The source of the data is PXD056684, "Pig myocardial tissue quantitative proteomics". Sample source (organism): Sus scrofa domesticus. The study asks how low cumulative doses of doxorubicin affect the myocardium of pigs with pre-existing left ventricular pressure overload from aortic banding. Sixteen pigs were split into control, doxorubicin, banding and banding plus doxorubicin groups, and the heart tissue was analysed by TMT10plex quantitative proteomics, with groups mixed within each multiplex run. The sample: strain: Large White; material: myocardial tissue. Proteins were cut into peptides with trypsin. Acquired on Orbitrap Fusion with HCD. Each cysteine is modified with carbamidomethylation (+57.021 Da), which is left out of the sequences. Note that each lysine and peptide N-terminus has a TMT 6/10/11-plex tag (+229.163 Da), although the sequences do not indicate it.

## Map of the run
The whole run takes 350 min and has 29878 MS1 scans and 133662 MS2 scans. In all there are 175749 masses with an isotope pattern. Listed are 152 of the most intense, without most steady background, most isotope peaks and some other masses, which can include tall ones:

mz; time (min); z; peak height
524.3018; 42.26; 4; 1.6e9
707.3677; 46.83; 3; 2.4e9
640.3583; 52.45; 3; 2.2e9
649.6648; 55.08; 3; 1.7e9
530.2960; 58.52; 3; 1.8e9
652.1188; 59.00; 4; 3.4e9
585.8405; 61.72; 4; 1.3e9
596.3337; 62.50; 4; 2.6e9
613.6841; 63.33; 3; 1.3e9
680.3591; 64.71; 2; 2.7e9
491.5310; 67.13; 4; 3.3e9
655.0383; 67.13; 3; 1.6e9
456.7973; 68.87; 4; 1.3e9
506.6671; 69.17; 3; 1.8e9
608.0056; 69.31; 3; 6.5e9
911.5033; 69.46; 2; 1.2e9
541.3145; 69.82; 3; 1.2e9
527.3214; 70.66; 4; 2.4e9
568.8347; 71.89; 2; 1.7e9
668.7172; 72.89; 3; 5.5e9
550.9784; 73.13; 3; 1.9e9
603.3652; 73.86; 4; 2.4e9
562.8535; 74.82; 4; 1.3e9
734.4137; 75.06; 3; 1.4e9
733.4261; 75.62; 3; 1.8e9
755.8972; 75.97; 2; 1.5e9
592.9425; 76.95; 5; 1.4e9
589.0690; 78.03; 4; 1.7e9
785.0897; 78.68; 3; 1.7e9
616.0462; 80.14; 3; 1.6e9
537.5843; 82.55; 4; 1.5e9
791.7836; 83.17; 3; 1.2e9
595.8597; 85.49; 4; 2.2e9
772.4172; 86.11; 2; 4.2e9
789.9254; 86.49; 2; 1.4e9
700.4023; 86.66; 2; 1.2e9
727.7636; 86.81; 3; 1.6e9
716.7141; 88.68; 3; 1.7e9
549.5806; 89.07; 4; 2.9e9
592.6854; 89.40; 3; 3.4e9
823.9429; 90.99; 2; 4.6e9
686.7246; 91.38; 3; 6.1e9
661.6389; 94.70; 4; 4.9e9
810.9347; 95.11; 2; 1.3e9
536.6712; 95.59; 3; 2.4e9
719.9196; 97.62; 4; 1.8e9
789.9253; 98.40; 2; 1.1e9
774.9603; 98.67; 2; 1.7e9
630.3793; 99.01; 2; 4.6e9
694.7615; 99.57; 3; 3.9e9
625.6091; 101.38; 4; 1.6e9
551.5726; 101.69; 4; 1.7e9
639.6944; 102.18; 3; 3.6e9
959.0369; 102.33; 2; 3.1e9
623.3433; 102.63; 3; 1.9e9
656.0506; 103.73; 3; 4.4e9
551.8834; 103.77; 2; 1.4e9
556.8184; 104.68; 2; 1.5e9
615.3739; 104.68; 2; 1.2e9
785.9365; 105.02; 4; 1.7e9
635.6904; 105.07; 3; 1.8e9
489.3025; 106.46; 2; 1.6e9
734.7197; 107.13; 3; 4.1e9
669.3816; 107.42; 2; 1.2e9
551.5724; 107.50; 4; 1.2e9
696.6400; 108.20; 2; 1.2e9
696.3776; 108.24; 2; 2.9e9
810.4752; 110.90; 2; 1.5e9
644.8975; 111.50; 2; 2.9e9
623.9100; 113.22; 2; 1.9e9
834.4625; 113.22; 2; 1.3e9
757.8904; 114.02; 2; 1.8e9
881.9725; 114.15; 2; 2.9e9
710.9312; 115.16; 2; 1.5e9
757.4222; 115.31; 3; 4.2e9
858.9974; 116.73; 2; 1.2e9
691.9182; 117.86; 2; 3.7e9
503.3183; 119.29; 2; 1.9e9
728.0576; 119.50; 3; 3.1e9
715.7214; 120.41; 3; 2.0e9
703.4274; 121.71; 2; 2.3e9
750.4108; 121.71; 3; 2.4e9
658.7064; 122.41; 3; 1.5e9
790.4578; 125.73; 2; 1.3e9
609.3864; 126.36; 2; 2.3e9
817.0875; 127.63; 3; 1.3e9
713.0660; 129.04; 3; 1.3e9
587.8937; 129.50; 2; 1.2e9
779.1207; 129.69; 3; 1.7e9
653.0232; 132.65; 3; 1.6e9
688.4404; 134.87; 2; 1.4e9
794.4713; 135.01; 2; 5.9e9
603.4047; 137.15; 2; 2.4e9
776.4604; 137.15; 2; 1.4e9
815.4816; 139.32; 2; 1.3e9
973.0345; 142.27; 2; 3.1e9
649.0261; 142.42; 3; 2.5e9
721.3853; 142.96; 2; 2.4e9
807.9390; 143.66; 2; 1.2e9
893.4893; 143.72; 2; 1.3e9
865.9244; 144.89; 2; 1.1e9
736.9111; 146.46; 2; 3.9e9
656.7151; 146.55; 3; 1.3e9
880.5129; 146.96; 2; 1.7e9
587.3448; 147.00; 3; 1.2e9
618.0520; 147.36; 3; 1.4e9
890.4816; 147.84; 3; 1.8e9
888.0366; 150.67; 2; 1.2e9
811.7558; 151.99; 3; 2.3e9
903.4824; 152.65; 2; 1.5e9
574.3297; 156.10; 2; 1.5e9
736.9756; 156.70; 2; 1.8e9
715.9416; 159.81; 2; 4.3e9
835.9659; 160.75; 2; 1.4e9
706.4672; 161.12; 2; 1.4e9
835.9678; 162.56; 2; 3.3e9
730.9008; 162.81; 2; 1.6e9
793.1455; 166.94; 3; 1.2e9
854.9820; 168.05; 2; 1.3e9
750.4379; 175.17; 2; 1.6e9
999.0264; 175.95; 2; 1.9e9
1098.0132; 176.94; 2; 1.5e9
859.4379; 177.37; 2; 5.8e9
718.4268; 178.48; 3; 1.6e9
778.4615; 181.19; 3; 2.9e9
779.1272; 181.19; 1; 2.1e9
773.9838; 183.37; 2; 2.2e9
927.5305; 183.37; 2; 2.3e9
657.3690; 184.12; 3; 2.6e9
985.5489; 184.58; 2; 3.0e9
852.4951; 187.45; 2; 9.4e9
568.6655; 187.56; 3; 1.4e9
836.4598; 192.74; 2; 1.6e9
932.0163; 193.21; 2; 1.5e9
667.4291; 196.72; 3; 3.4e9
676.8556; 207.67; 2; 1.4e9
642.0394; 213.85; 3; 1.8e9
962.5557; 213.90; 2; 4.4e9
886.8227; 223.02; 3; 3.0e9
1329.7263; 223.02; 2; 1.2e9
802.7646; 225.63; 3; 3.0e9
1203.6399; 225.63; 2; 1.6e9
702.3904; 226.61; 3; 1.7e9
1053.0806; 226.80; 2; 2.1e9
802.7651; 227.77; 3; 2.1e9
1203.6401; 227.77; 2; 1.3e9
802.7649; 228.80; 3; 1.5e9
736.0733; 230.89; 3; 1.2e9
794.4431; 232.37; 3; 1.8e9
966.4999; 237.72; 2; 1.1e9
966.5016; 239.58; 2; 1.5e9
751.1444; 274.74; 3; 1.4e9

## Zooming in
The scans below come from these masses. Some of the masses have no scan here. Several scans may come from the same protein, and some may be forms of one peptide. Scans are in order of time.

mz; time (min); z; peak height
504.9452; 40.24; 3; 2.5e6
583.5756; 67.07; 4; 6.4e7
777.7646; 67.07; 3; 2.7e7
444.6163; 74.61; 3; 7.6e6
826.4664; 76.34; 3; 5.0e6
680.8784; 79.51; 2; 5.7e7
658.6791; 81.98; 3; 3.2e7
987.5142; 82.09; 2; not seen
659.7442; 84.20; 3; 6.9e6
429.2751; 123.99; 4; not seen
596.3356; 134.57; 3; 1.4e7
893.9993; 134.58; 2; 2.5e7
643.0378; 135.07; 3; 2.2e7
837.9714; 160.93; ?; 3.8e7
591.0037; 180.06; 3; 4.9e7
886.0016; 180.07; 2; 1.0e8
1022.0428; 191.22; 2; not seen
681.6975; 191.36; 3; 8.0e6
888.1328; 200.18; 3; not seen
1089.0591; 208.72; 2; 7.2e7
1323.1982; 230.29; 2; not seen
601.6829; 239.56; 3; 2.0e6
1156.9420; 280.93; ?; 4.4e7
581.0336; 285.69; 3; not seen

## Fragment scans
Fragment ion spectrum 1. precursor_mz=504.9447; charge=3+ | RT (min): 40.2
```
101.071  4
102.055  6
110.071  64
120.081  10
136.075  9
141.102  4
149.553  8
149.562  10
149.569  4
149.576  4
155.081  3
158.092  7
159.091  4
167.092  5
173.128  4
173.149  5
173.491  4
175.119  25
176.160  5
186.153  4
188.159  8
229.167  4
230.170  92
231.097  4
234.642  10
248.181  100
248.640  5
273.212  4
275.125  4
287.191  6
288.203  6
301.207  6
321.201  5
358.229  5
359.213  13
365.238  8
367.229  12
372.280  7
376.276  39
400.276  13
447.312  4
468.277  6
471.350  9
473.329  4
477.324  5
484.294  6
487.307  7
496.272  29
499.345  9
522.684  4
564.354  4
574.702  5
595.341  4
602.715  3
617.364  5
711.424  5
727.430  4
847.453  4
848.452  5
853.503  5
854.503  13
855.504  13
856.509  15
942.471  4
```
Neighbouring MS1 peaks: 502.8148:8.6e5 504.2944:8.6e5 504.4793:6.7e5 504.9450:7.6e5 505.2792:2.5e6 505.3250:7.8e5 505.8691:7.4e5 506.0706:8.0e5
First choice: EHVATEISIER, probability 99%
Interpreted peaks:
m/z 175.119: y1
m/z 617.364: y5
m/z 847.453: y7
m/z 359.213: b1
m/z 496.272: b2
m/z 248.640: b2^2+
m/z 595.341: b3
m/z 158.092: y1-17
m/z 468.277: a2
m/z 102.055: E immonium
m/z 110.071: H immonium
m/z 230.170: tag ion

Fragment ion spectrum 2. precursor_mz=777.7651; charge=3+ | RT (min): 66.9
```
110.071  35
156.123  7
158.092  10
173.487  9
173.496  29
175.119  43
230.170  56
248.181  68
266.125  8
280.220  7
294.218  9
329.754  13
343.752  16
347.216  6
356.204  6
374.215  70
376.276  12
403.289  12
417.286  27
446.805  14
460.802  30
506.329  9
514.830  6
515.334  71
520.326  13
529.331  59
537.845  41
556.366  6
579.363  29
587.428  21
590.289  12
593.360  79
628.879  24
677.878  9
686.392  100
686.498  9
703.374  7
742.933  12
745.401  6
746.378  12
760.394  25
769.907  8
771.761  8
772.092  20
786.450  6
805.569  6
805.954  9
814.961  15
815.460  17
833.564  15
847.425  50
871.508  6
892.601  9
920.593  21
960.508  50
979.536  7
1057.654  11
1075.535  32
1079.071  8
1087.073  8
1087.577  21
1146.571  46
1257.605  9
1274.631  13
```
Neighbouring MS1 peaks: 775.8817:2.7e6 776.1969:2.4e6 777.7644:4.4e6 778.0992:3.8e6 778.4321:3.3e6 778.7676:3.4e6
First choice: KVFSHQADLSGITDQAR, probability 99%
Interpreted peaks:
m/z 175.119: y1
m/z 374.215: y3
m/z 590.289: y5
m/z 703.374: y6
m/z 760.394: y7
m/z 847.425: y8
m/z 960.508: y9
m/z 1075.535: y10
m/z 1146.571: y11
m/z 1274.631: y12
m/z 587.428: b1
m/z 294.218: b1^2+
m/z 686.498: b2
m/z 343.752: b2^2+
m/z 833.564: b3
m/z 417.286: b3^2+
m/z 920.593: b4
m/z 460.802: b4^2+
m/z 1057.654: b5
m/z 529.331: b5^2+
m/z 593.360: b6^2+
m/z 628.879: b7^2+
m/z 686.392: b8^2+
m/z 742.933: b9^2+
m/z 786.450: b10^2+
m/z 814.961: b11^2+
m/z 871.508: b12^2+
m/z 979.536: b14^2+
m/z 158.092: y1-17
m/z 356.204: y3-18
m/z 1257.605: y12-17
m/z 520.326: b5-18^2+
m/z 677.878: b8-17^2+
m/z 805.954: b11-18^2+
m/z 805.569: a3
m/z 892.601: a4
m/z 771.761: precursor-18^3+
m/z 772.092: precursor-17^3+
m/z 266.125: internal HQ
m/z 110.071: H immonium
m/z 230.170: tag ion
m/z 815.460: b11^2+ M+1

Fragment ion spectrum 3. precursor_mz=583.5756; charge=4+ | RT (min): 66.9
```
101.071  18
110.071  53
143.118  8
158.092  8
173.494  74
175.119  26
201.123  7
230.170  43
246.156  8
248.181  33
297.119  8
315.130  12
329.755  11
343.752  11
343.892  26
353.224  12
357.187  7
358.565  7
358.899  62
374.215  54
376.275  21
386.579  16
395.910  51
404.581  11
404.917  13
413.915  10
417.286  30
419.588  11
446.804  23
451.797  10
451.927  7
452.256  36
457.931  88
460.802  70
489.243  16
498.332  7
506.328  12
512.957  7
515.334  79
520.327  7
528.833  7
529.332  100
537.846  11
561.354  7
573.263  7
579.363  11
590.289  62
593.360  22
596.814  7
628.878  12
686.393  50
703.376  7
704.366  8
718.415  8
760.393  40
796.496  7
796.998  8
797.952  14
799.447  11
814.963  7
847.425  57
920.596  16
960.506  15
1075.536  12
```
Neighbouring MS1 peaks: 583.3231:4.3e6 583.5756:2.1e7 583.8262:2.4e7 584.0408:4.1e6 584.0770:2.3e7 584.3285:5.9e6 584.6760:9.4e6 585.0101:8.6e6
Same neutral mass as scan 2, in a different charge state and at about the same time. Shared peaks include scan 2's y1, y3, y5, y6, y7, y8, y9 and y10.
First choice: KVFSHQADLSGITDQAR, probability 99%
Interpreted peaks:
m/z 175.119: y1
m/z 246.156: y2
m/z 374.215: y3
m/z 489.243: y4
m/z 590.289: y5
m/z 703.376: y6
m/z 760.393: y7
m/z 847.425: y8
m/z 960.506: y9
m/z 1075.536: y10
m/z 343.752: b2^2+
m/z 417.286: b3^2+
m/z 920.596: b4
m/z 460.802: b4^2+
m/z 529.332: b5^2+
m/z 353.224: b5^3+
m/z 593.360: b6^2+
m/z 395.910: b6^3+
m/z 628.878: b7^2+
m/z 419.588: b7^3+
m/z 686.393: b8^2+
m/z 457.931: b8^3+
m/z 814.963: b11^2+
m/z 158.092: y1-17
m/z 357.187: y3-17
m/z 573.263: y5-17
m/z 451.797: b4-18^2+
m/z 520.327: b5-18^2+
m/z 201.123: internal LS
m/z 315.130: internal QAD
m/z 101.071: Q immonium
m/z 110.071: H immonium
m/z 230.170: tag ion

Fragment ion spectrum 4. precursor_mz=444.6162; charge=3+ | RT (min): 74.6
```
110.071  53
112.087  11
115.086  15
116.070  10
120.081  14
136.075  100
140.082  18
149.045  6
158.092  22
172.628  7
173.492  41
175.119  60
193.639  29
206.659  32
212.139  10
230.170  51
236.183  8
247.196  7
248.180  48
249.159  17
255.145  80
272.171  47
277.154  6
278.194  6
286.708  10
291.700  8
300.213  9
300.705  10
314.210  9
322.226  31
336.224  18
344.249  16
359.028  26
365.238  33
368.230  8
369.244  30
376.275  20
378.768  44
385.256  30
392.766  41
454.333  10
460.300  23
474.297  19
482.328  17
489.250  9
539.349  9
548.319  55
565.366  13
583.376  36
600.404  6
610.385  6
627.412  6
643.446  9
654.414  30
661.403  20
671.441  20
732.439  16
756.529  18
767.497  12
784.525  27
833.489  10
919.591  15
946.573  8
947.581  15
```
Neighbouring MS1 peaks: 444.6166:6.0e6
First choice: RITALYLPR, probability 99%
Interpreted peaks:
m/z 175.119: y1
m/z 272.171: y2
m/z 385.256: y3
m/z 548.319: y4
m/z 661.403: y5
m/z 732.439: y6
m/z 833.489: y7
m/z 946.573: y8
m/z 193.639: b1^2+
m/z 600.404: b3
m/z 300.705: b3^2+
m/z 671.441: b4
m/z 336.224: b4^2+
m/z 784.525: b5
m/z 392.766: b5^2+
m/z 947.581: b6
m/z 474.297: b6^2+
m/z 158.092: y1-17
m/z 255.145: y2-17
m/z 368.230: y3-17
m/z 482.328: b2-17
m/z 583.376: b3-17
m/z 291.700: b3-18^2+
m/z 654.414: b4-17
m/z 767.497: b5-17
m/z 643.446: a4
m/z 756.529: a5
m/z 919.591: a6
m/z 249.159: internal LY-28
m/z 277.154: internal LY
m/z 112.087: R-17 immonium
m/z 136.075: Y immonium
m/z 230.170: tag ion

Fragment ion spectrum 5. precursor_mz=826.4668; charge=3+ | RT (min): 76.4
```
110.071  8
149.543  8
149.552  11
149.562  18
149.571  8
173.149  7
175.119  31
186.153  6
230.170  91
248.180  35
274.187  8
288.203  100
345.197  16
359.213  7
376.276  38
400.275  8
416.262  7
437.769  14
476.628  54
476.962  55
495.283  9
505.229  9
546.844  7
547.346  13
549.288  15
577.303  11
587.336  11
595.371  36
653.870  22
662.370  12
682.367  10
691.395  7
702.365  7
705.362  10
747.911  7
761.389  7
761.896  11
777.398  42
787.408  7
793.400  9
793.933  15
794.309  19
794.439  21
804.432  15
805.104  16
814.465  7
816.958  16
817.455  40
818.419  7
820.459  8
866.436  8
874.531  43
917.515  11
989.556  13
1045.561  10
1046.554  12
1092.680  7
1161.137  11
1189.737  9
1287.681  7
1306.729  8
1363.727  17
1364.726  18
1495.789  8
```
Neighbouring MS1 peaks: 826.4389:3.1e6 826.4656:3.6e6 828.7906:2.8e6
First choice: unknown
Seems to contain ions of: DGFIDKNDLR (2+, m/z 825.96): y1 175.119, y2 288.203, b3 549.288, b4 662.370, b5 777.398, y5 874.531, y6 989.556, y9 1306.729, b8 1363.727

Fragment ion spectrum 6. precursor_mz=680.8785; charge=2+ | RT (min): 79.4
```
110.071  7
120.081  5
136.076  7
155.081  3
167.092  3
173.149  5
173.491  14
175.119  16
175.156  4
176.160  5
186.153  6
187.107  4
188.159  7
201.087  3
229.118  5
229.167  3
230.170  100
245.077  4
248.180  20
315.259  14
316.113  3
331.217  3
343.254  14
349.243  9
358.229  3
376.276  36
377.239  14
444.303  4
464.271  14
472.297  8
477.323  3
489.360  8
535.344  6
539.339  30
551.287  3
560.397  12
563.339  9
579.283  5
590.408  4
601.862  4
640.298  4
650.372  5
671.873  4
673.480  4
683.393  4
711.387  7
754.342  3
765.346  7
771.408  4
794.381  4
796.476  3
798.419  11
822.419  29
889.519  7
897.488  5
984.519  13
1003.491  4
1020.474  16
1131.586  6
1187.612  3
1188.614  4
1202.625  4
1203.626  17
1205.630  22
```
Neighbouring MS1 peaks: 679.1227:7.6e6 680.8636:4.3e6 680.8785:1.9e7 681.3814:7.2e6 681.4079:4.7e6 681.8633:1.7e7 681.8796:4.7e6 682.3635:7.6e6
First choice: FSVSGDYK, probability 99%
Interpreted peaks:
m/z 376.276: y1
m/z 539.339: y2
m/z 711.387: y4
m/z 798.419: y5
m/z 897.488: y6
m/z 984.519: y7
m/z 377.239: b1
m/z 464.271: b2
m/z 563.339: b3
m/z 650.372: b4
m/z 822.419: b6
m/z 349.243: a1
m/z 535.344: a3
m/z 671.873: precursor-18^2+
m/z 120.081: F immonium
m/z 136.076: Y immonium
m/z 230.170: tag ion
Probable second peptide in the scan: LPENLYNDR (2+, m/z 681.86): y1 175.119, b4 683.393, y6 794.381, b5 796.476, y8 1020.474, b8 1188.614

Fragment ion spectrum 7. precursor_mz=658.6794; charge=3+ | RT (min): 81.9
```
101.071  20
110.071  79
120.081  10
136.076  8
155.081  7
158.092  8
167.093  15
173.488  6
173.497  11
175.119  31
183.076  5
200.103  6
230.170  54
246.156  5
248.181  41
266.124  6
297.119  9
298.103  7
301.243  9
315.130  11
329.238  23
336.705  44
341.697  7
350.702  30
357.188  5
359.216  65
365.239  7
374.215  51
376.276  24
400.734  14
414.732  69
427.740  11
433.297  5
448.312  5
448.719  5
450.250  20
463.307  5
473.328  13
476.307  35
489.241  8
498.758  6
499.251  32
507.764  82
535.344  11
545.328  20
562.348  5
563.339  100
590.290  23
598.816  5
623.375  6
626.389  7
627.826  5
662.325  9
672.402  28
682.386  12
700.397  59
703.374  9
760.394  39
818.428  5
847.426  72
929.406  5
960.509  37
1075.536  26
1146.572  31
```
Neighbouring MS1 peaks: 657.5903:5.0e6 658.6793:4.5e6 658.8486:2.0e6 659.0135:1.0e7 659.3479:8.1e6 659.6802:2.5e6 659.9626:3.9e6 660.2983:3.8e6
Relative to scan 3, this peptide measures about 357.26 Da lighter. The peaks in common include scan 3's y3, y4, y5, y6, y7, y8, y9 and y10. Moved by the same mass, divided by the ion's charge: that scan's b4 to 563.339 (b3 here), b5^2+ to 350.702 (b4^2+ here), b6^2+ to 414.732 (b5^2+ here), b7^2+ to 450.250 (b6^2+ here), b8^2+ to 507.764 (b7^2+ here).
First choice: VFSHQADLSGITDQAR, probability 99%
Interpreted peaks:
m/z 175.119: y1
m/z 246.156: y2
m/z 374.215: y3
m/z 489.241: y4
m/z 590.290: y5
m/z 703.374: y6
m/z 760.394: y7
m/z 847.426: y8
m/z 960.509: y9
m/z 1075.536: y10
m/z 1146.572: y11
m/z 329.238: b1
m/z 476.307: b2
m/z 563.339: b3
m/z 700.397: b4
m/z 350.702: b4^2+
m/z 414.732: b5^2+
m/z 450.250: b6^2+
m/z 507.764: b7^2+
m/z 158.092: y1-17
m/z 357.188: y3-17
m/z 545.328: b3-18
m/z 682.386: b4-18
m/z 341.697: b4-18^2+
m/z 498.758: b7-18^2+
m/z 499.251: b7-17^2+
m/z 598.816: b9-18^2+
m/z 301.243: a1
m/z 448.312: a2
m/z 535.344: a3
m/z 672.402: a4
m/z 200.103: internal QA
m/z 266.124: internal HQ
m/z 315.130: internal QAD
m/z 101.071: Q immonium
m/z 110.071: H immonium
m/z 120.081: F immonium
m/z 230.170: tag ion

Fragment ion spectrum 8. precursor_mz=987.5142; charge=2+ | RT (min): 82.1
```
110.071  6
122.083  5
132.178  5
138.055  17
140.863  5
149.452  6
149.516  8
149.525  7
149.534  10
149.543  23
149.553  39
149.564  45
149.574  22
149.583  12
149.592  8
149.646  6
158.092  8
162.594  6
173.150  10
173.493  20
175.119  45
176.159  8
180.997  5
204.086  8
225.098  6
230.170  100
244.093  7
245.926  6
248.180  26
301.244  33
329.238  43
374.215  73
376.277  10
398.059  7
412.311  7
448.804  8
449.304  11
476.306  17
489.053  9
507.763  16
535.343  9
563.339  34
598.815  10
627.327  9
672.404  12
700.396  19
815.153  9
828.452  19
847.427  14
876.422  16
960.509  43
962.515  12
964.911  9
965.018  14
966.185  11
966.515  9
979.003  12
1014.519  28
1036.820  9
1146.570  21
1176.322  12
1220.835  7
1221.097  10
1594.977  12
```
Same neutral mass as scan 7, at another charge and at about the same time. Recurring here: scan 7's b2, b3, b4, y1, y3, y8, y9 and y11.
First choice: VFSHQADLSGITDQAR, probability 99%
Interpreted peaks:
m/z 175.119: y1
m/z 374.215: y3
m/z 847.427: y8
m/z 960.509: y9
m/z 1146.570: y11
m/z 329.238: b1
m/z 476.306: b2
m/z 563.339: b3
m/z 700.396: b4
m/z 828.452: b5
m/z 1014.519: b7
m/z 158.092: y1-17
m/z 598.815: b9-18^2+
m/z 627.327: b10-18^2+
m/z 301.244: a1
m/z 535.343: a3
m/z 672.404: a4
m/z 979.003: precursor-17^2+
m/z 225.098: internal SH
m/z 244.093: internal DQ
m/z 110.071: H immonium
m/z 230.170: tag ion

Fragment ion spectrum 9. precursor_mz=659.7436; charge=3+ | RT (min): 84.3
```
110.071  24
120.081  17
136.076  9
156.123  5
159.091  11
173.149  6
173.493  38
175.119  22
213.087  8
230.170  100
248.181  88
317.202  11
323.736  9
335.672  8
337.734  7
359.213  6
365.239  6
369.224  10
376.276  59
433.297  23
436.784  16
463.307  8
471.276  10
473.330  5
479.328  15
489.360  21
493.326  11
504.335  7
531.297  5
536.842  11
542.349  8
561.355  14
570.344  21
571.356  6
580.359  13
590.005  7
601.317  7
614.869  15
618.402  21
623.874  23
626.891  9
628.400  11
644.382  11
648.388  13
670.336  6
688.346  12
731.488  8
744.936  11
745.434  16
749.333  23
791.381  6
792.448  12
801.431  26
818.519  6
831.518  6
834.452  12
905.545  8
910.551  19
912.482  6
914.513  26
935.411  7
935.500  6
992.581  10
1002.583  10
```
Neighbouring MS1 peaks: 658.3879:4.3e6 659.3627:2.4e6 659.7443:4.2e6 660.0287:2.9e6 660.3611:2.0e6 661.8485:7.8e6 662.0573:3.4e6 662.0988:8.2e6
First choice: SKPTISSSIELK, probability 99%
Interpreted peaks:
m/z 376.276: y1
m/z 489.360: y2
m/z 618.402: y3
m/z 731.488: y4
m/z 818.519: y5
m/z 905.545: y6
m/z 992.581: y7
m/z 317.202: b1
m/z 337.734: b2^2+
m/z 436.784: b4^2+
m/z 493.326: b5^2+
m/z 536.842: b6^2+
m/z 580.359: b7^2+
m/z 623.874: b8^2+
m/z 744.936: b10^2+
m/z 571.356: b7-18^2+
m/z 614.869: b8-18^2+
m/z 230.170: tag ion
m/z 745.434: b10^2+ M+1

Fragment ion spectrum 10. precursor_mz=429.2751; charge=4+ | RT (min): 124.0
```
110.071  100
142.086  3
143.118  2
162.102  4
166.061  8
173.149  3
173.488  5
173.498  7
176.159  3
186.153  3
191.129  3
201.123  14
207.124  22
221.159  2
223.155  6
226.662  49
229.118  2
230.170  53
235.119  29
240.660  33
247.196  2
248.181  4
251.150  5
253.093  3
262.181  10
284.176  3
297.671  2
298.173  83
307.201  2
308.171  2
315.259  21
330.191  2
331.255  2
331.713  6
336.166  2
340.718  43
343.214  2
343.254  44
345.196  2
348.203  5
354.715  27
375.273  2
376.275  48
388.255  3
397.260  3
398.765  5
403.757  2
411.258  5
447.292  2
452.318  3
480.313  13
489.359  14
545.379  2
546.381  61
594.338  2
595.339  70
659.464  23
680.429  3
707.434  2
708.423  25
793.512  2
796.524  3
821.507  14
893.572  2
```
First choice: LHDILPHLGIK, probability 99%
Interpreted peaks:
m/z 376.275: y1
m/z 489.359: y2
m/z 546.381: y3
m/z 659.464: y4
m/z 796.524: y5
m/z 398.765: y5^2+
m/z 893.572: y6
m/z 447.292: y6^2+
m/z 343.254: b1
m/z 480.313: b2
m/z 240.660: b2^2+
m/z 595.339: b3
m/z 298.173: b3^2+
m/z 708.423: b4
m/z 354.715: b4^2+
m/z 821.507: b5
m/z 411.258: b5^2+
m/z 315.259: a1
m/z 452.318: a2
m/z 680.429: a4
m/z 793.512: a5
m/z 201.123: internal DI-28
m/z 207.124: internal PH-28
m/z 223.155: internal HL-28
m/z 229.118: internal DI
m/z 235.119: internal PH
m/z 251.150: internal HL
m/z 253.093: internal HD
m/z 308.171: internal HLG
m/z 348.203: internal LPH
m/z 110.071: H immonium
m/z 230.170: tag ion

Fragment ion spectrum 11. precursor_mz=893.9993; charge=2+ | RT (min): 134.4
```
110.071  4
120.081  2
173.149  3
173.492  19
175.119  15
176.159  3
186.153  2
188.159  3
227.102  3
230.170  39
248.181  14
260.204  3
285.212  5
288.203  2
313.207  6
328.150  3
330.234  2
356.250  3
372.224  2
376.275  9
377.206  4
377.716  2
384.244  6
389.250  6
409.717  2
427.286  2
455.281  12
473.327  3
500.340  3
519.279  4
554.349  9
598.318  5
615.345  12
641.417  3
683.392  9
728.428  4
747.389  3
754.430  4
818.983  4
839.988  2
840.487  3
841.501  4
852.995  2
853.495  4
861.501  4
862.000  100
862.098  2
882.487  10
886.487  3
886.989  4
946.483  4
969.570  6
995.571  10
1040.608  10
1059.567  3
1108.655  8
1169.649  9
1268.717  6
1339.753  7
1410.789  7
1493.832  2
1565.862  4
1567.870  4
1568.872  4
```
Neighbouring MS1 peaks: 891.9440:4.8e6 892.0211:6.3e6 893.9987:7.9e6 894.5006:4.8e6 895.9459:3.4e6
First choice: M(ox)AAVEAQLLPETLR, probability 99%
Interpreted peaks:
m/z 175.119: y1
m/z 288.203: y2
m/z 389.250: y3
m/z 615.345: y5
m/z 728.428: y6
m/z 969.570: y8
m/z 1040.608: y9
m/z 1169.649: y10
m/z 1268.717: y11
m/z 1339.753: y12
m/z 1410.789: y13
m/z 377.206: b1
m/z 519.279: b3
m/z 747.389: b5
m/z 946.483: b7
m/z 1059.567: b8
m/z 372.224: y3-17
m/z 598.318: y5-17
m/z 384.244: b2-64
m/z 455.281: b3-64
m/z 554.349: b4-64
m/z 683.392: b5-64
m/z 754.430: b6-64
m/z 882.487: b7-64
m/z 995.571: b8-64
m/z 1108.655: b9-64
m/z 862.000: precursor-64^2+
m/z 328.150: internal PET
m/z 230.170: tag ion

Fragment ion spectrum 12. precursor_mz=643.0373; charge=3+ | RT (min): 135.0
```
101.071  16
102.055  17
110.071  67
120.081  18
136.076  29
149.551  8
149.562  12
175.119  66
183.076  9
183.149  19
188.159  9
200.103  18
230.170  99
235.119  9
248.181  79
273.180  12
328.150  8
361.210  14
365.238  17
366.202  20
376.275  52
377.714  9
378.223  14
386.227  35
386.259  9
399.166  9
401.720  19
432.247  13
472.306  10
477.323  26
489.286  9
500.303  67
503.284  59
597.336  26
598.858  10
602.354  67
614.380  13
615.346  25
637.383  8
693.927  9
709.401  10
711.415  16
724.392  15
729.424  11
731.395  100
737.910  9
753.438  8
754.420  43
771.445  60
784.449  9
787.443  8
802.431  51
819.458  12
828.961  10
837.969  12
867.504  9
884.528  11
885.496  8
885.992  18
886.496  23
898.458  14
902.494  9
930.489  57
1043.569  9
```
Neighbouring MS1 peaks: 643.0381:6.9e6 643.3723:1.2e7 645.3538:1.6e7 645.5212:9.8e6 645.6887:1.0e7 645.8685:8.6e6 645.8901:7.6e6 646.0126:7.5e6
First choice: MAAVEAQLLPETLRR, probability 99%
Interpreted peaks:
m/z 175.119: y1
m/z 273.180: y4^2+
m/z 771.445: y6
m/z 386.227: y6^2+
m/z 884.528: y7
m/z 598.858: y10^2+
m/z 361.210: b1
m/z 432.247: b2
m/z 503.284: b3
m/z 602.354: b4
m/z 731.395: b5
m/z 802.431: b6
m/z 930.489: b7
m/z 1043.569: b8
m/z 753.438: y6-18
m/z 754.420: y6-17
m/z 377.714: y6-17^2+
m/z 867.504: y7-17
m/z 902.494: a7
m/z 200.103: internal AQ
m/z 328.150: internal PET
m/z 597.336: internal PETLR
m/z 101.071: Q immonium
m/z 102.055: E immonium
m/z 230.170: tag ion

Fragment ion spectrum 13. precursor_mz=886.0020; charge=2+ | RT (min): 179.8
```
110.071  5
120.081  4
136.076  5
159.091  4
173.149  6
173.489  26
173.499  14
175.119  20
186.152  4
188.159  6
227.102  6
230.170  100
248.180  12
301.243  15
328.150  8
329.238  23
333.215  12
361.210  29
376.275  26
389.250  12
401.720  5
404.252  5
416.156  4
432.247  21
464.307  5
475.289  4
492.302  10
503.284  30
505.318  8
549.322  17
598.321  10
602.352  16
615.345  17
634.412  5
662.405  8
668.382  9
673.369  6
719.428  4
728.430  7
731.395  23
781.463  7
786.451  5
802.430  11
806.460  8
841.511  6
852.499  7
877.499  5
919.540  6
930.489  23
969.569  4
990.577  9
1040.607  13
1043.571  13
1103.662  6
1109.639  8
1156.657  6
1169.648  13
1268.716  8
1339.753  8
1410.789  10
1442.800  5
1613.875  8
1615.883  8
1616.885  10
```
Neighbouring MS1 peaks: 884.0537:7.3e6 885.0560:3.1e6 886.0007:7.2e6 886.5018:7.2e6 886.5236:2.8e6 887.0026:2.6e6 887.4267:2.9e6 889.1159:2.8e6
Compared with scan 11, the neutral mass is about 15.99 Da lighter. Recurring here: scan 11's y5, y6, y8, y9, y10, y11, y12 and y13. Shifted by that mass: scan 11's b1 to 361.210, b3 to 503.284, b5 to 731.395, b7 to 930.489, b8 to 1043.571.
First choice: MAAVEAQLLPETLR, probability 99%
Interpreted peaks:
m/z 175.119: y1
m/z 389.250: y3
m/z 615.345: y5
m/z 728.430: y6
m/z 841.511: y7
m/z 969.569: y8
m/z 1040.607: y9
m/z 1169.648: y10
m/z 1268.716: y11
m/z 1339.753: y12
m/z 1410.789: y13
m/z 361.210: b1
m/z 432.247: b2
m/z 503.284: b3
m/z 602.352: b4
m/z 731.395: b5
m/z 802.430: b6
m/z 930.489: b7
m/z 1043.571: b8
m/z 1156.657: b9
m/z 598.321: y5-17
m/z 333.215: a1
m/z 404.252: a2
m/z 475.289: a3
m/z 227.102: internal PE
m/z 328.150: internal PET
m/z 230.170: tag ion

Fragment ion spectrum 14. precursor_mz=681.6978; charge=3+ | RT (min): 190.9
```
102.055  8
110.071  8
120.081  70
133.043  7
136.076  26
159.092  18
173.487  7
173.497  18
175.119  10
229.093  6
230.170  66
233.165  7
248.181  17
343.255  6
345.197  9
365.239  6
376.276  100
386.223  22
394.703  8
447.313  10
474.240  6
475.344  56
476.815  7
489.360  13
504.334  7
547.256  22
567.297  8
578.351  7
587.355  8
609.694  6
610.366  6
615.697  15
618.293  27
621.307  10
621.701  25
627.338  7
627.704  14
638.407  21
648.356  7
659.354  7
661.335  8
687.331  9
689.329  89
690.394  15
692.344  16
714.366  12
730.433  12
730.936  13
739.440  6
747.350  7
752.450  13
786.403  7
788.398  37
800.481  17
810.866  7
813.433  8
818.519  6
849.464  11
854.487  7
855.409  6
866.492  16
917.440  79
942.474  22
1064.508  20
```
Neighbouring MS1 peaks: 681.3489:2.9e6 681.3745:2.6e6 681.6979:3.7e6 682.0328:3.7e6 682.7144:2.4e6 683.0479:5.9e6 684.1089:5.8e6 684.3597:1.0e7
First choice: DSDAAVEFINNYVK, probability 99%
Interpreted peaks:
m/z 376.276: y1
m/z 475.344: y2
m/z 638.407: y3
m/z 752.450: y4
m/z 866.492: y5
m/z 345.197: b1
m/z 547.256: b3
m/z 618.293: b4
m/z 689.329: b5
m/z 788.398: b6
m/z 917.440: b7
m/z 1064.508: b8
m/z 849.464: y5-17
m/z 661.335: a5
m/z 229.093: internal NN
m/z 102.055: E immonium
m/z 120.081: F immonium
m/z 136.076: Y immonium
m/z 230.170: tag ion

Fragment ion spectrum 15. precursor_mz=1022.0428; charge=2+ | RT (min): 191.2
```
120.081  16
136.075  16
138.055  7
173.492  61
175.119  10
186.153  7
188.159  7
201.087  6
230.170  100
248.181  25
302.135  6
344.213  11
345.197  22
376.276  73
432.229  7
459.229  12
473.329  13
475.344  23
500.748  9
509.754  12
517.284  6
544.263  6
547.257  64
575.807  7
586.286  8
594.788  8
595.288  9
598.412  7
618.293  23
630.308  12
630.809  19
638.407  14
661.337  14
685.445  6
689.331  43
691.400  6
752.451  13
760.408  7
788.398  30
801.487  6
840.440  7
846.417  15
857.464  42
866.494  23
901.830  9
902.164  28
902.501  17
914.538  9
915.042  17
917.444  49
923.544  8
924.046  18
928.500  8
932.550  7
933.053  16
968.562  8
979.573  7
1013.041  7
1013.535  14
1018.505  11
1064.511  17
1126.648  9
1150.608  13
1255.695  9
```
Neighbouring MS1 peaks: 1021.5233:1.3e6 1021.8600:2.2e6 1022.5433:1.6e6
Same neutral mass as scan 14, at another charge and at about the same time. Recurring here: scan 14's b6, b7, b8, y1, y2, y3, y4 and y5.
First choice: DSDAAVEFINNYVK, probability 99%
Interpreted peaks:
m/z 376.276: y1
m/z 475.344: y2
m/z 638.407: y3
m/z 752.451: y4
m/z 866.494: y5
m/z 979.573: y6
m/z 1126.648: y7
m/z 1255.695: y8
m/z 345.197: b1
m/z 432.229: b2
m/z 547.257: b3
m/z 618.293: b4
m/z 689.331: b5
m/z 788.398: b6
m/z 917.444: b7
m/z 1064.511: b8
m/z 661.337: a5
m/z 760.408: a6
m/z 1013.041: precursor-18^2+
m/z 1013.535: precursor-17^2+
m/z 120.081: F immonium
m/z 136.075: Y immonium
m/z 230.170: tag ion

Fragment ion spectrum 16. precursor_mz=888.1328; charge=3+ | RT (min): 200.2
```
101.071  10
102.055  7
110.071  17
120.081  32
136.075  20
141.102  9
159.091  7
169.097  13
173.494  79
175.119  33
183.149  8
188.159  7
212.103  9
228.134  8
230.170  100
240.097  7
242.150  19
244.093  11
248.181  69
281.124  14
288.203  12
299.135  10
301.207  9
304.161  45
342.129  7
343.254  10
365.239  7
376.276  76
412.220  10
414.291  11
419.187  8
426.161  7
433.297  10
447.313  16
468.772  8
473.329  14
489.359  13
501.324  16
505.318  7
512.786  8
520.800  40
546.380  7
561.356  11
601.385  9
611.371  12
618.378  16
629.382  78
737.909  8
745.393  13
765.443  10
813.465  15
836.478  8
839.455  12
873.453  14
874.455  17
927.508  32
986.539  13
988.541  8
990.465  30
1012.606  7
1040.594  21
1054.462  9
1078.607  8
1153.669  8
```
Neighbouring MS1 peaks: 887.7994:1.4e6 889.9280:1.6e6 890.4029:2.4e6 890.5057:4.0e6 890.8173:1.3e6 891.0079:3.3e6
First choice: ALSQPSNLLQLNVGNAM(ox)FVDER isolated at M+1, probability 98%
Interpreted peaks:
m/z 175.119: y1
m/z 304.161: y2
m/z 419.187: y3
m/z 1054.462: y9
m/z 301.207: b1
m/z 414.291: b2
m/z 501.324: b3
m/z 629.382: b4
m/z 813.465: b6
m/z 927.508: b7
m/z 1040.594: b8
m/z 1153.669: b9
m/z 990.465: y9-64
m/z 611.371: b4-18
m/z 473.329: a3
m/z 601.385: a4
m/z 281.124: internal PSN-18
m/z 299.135: internal PSN
m/z 412.220: internal PSNL
m/z 101.071: Q immonium
m/z 102.055: E immonium
m/z 120.081: F immonium
m/z 230.170: tag ion

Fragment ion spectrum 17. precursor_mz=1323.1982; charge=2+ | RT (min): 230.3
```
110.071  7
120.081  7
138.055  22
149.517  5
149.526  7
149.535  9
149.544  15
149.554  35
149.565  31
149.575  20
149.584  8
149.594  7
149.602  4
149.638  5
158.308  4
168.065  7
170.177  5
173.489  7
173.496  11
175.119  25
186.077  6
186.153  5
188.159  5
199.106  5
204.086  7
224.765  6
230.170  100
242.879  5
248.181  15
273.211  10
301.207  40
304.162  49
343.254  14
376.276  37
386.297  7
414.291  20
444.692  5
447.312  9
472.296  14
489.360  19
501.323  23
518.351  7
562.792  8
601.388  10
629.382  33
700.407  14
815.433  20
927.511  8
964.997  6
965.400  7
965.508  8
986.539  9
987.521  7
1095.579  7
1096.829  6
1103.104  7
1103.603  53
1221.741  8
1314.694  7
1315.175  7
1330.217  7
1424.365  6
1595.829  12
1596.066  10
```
First choice: ALSQPSNLLQLNVGNAMFVDER, probability 90%
Interpreted peaks:
m/z 175.119: y1
m/z 304.162: y2
m/z 301.207: b1
m/z 414.291: b2
m/z 501.323: b3
m/z 629.382: b4
m/z 927.511: b7
m/z 273.211: a1
m/z 386.297: a2
m/z 601.388: a4
m/z 1314.694: precursor-17^2+
m/z 120.081: F immonium
m/z 230.170: tag ion

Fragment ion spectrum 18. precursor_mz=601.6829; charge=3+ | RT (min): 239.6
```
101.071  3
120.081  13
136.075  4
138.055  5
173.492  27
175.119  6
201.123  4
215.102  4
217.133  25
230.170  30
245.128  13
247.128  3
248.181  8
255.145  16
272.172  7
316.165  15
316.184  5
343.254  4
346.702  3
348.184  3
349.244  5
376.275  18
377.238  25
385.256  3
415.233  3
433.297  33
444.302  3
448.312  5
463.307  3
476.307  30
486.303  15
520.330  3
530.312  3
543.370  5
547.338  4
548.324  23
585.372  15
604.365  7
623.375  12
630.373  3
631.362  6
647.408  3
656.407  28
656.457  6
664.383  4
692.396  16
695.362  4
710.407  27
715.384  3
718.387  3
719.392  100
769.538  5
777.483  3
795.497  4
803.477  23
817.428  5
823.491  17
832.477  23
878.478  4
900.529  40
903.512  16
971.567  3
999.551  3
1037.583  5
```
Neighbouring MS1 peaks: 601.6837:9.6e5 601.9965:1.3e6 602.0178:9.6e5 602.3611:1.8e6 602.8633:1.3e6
First choice: FVQDLAPFAVTLPR, probability 99%
Interpreted peaks:
m/z 175.119: y1
m/z 272.172: y2
m/z 385.256: y3
m/z 486.303: y4
m/z 585.372: y5
m/z 656.407: y6
m/z 803.477: y7
m/z 900.529: y8
m/z 971.567: y9
m/z 377.238: b1
m/z 476.307: b2
m/z 604.365: b3
m/z 719.392: b4
m/z 832.477: b5
m/z 903.512: b6
m/z 255.145: y2-17
m/z 349.244: a1
m/z 448.312: a2
m/z 201.123: internal VT
m/z 217.133: internal PF-28
m/z 245.128: internal PF
m/z 316.165: internal APF
m/z 415.233: internal PFAV
m/z 101.071: Q immonium
m/z 120.081: F immonium
m/z 230.170: tag ion

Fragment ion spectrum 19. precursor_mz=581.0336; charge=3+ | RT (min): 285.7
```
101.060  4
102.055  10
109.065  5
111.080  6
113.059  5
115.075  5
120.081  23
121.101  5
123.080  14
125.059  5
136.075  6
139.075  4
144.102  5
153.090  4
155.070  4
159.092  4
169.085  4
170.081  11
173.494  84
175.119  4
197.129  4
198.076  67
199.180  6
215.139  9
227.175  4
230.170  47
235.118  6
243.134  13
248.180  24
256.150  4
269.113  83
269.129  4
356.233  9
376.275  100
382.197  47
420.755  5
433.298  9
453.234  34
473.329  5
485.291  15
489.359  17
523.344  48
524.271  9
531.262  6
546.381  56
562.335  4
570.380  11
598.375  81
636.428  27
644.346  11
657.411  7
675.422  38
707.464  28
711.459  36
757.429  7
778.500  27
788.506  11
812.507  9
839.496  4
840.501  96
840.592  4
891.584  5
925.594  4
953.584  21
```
First choice: GPTLIELLEGLK, probability 99%
Interpreted peaks:
m/z 376.275: y1
m/z 489.359: y2
m/z 546.381: y3
m/z 675.422: y4
m/z 788.506: y5
m/z 485.291: b3
m/z 598.375: b4
m/z 711.459: b5
m/z 840.501: b6
m/z 953.584: b7
m/z 657.411: y4-18
m/z 570.380: a4
m/z 812.507: a6
m/z 925.594: a7
m/z 102.055: E immonium
m/z 230.170: tag ion

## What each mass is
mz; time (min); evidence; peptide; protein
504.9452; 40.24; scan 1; EHVATEISIER; APOB
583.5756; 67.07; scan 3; KVFSHQADLSGITDQAR; Serpin domain-containing protein (A0A286ZYZ5)
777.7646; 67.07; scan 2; KVFSHQADLSGITDQAR; Serpin domain-containing protein (A0A286ZYZ5)
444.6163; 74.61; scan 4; RITALYLPR; Serpin domain-containing protein (A0A286ZYZ5)
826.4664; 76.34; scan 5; not assigned; -
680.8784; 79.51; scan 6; FSVSGDYK; Serpin domain-containing protein (A0A286ZYZ5)
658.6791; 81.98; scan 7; VFSHQADLSGITDQAR; Serpin domain-containing protein (A0A286ZYZ5)
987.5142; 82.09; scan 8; VFSHQADLSGITDQAR; Serpin domain-containing protein (A0A286ZYZ5)
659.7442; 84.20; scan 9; SKPTISSSIELK; APOB
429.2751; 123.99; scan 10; LHDILPHLGIK; Serpin domain-containing protein (A0A286ZYZ5)
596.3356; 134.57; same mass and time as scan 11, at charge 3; M(ox)AAVEAQLLPETLR; a variant or close relative of Serpin domain-containing protein (A0A286ZYZ5)
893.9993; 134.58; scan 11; M(ox)AAVEAQLLPETLR; a variant or close relative of Serpin domain-containing protein (A0A286ZYZ5)
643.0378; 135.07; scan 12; MAAVEAQLLPETLRR; a variant or close relative of Serpin domain-containing protein (A0A286ZYZ5)
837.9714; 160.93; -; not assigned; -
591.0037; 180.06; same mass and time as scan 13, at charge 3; MAAVEAQLLPETLR; a variant or close relative of Serpin domain-containing protein (A0A286ZYZ5)
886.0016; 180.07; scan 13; MAAVEAQLLPETLR; a variant or close relative of Serpin domain-containing protein (A0A286ZYZ5)
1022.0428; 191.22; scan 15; DSDAAVEFINNYVK; Serpin domain-containing protein (A0A286ZYZ5)
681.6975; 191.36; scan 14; DSDAAVEFINNYVK; Serpin domain-containing protein (A0A286ZYZ5)
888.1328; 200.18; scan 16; ALSQPSNLLQLNVGNAM(ox)FVDER isolated at M+1; Serpin domain-containing protein (A0A286ZYZ5)
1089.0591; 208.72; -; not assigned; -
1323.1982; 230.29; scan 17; ALSQPSNLLQLNVGNAMFVDER; Serpin domain-containing protein (A0A286ZYZ5)
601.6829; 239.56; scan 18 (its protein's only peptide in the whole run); FVQDLAPFAVTLPR; Angiotensinogen (A0A8D1T6P0) (rests on one peptide)
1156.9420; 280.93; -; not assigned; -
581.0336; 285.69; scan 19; GPTLIELLEGLK; Serpin domain-containing protein (A0A286ZYZ5)

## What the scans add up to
- Scans 1 and 9: 2 peptides of Apolipoprotein B (APOB, A0A8D1DBA1). These scans cover residues 194-204 and 3449-3460 of its 4574 residues.
- Scans 2, 3, 4, 6, 7, 8, 10, 11, 12, 13, 14, 15, 16, 17 and 19: 10 peptides of Serpin domain-containing protein (LOC106504547, A0A286ZYZ5) or of its close relatives.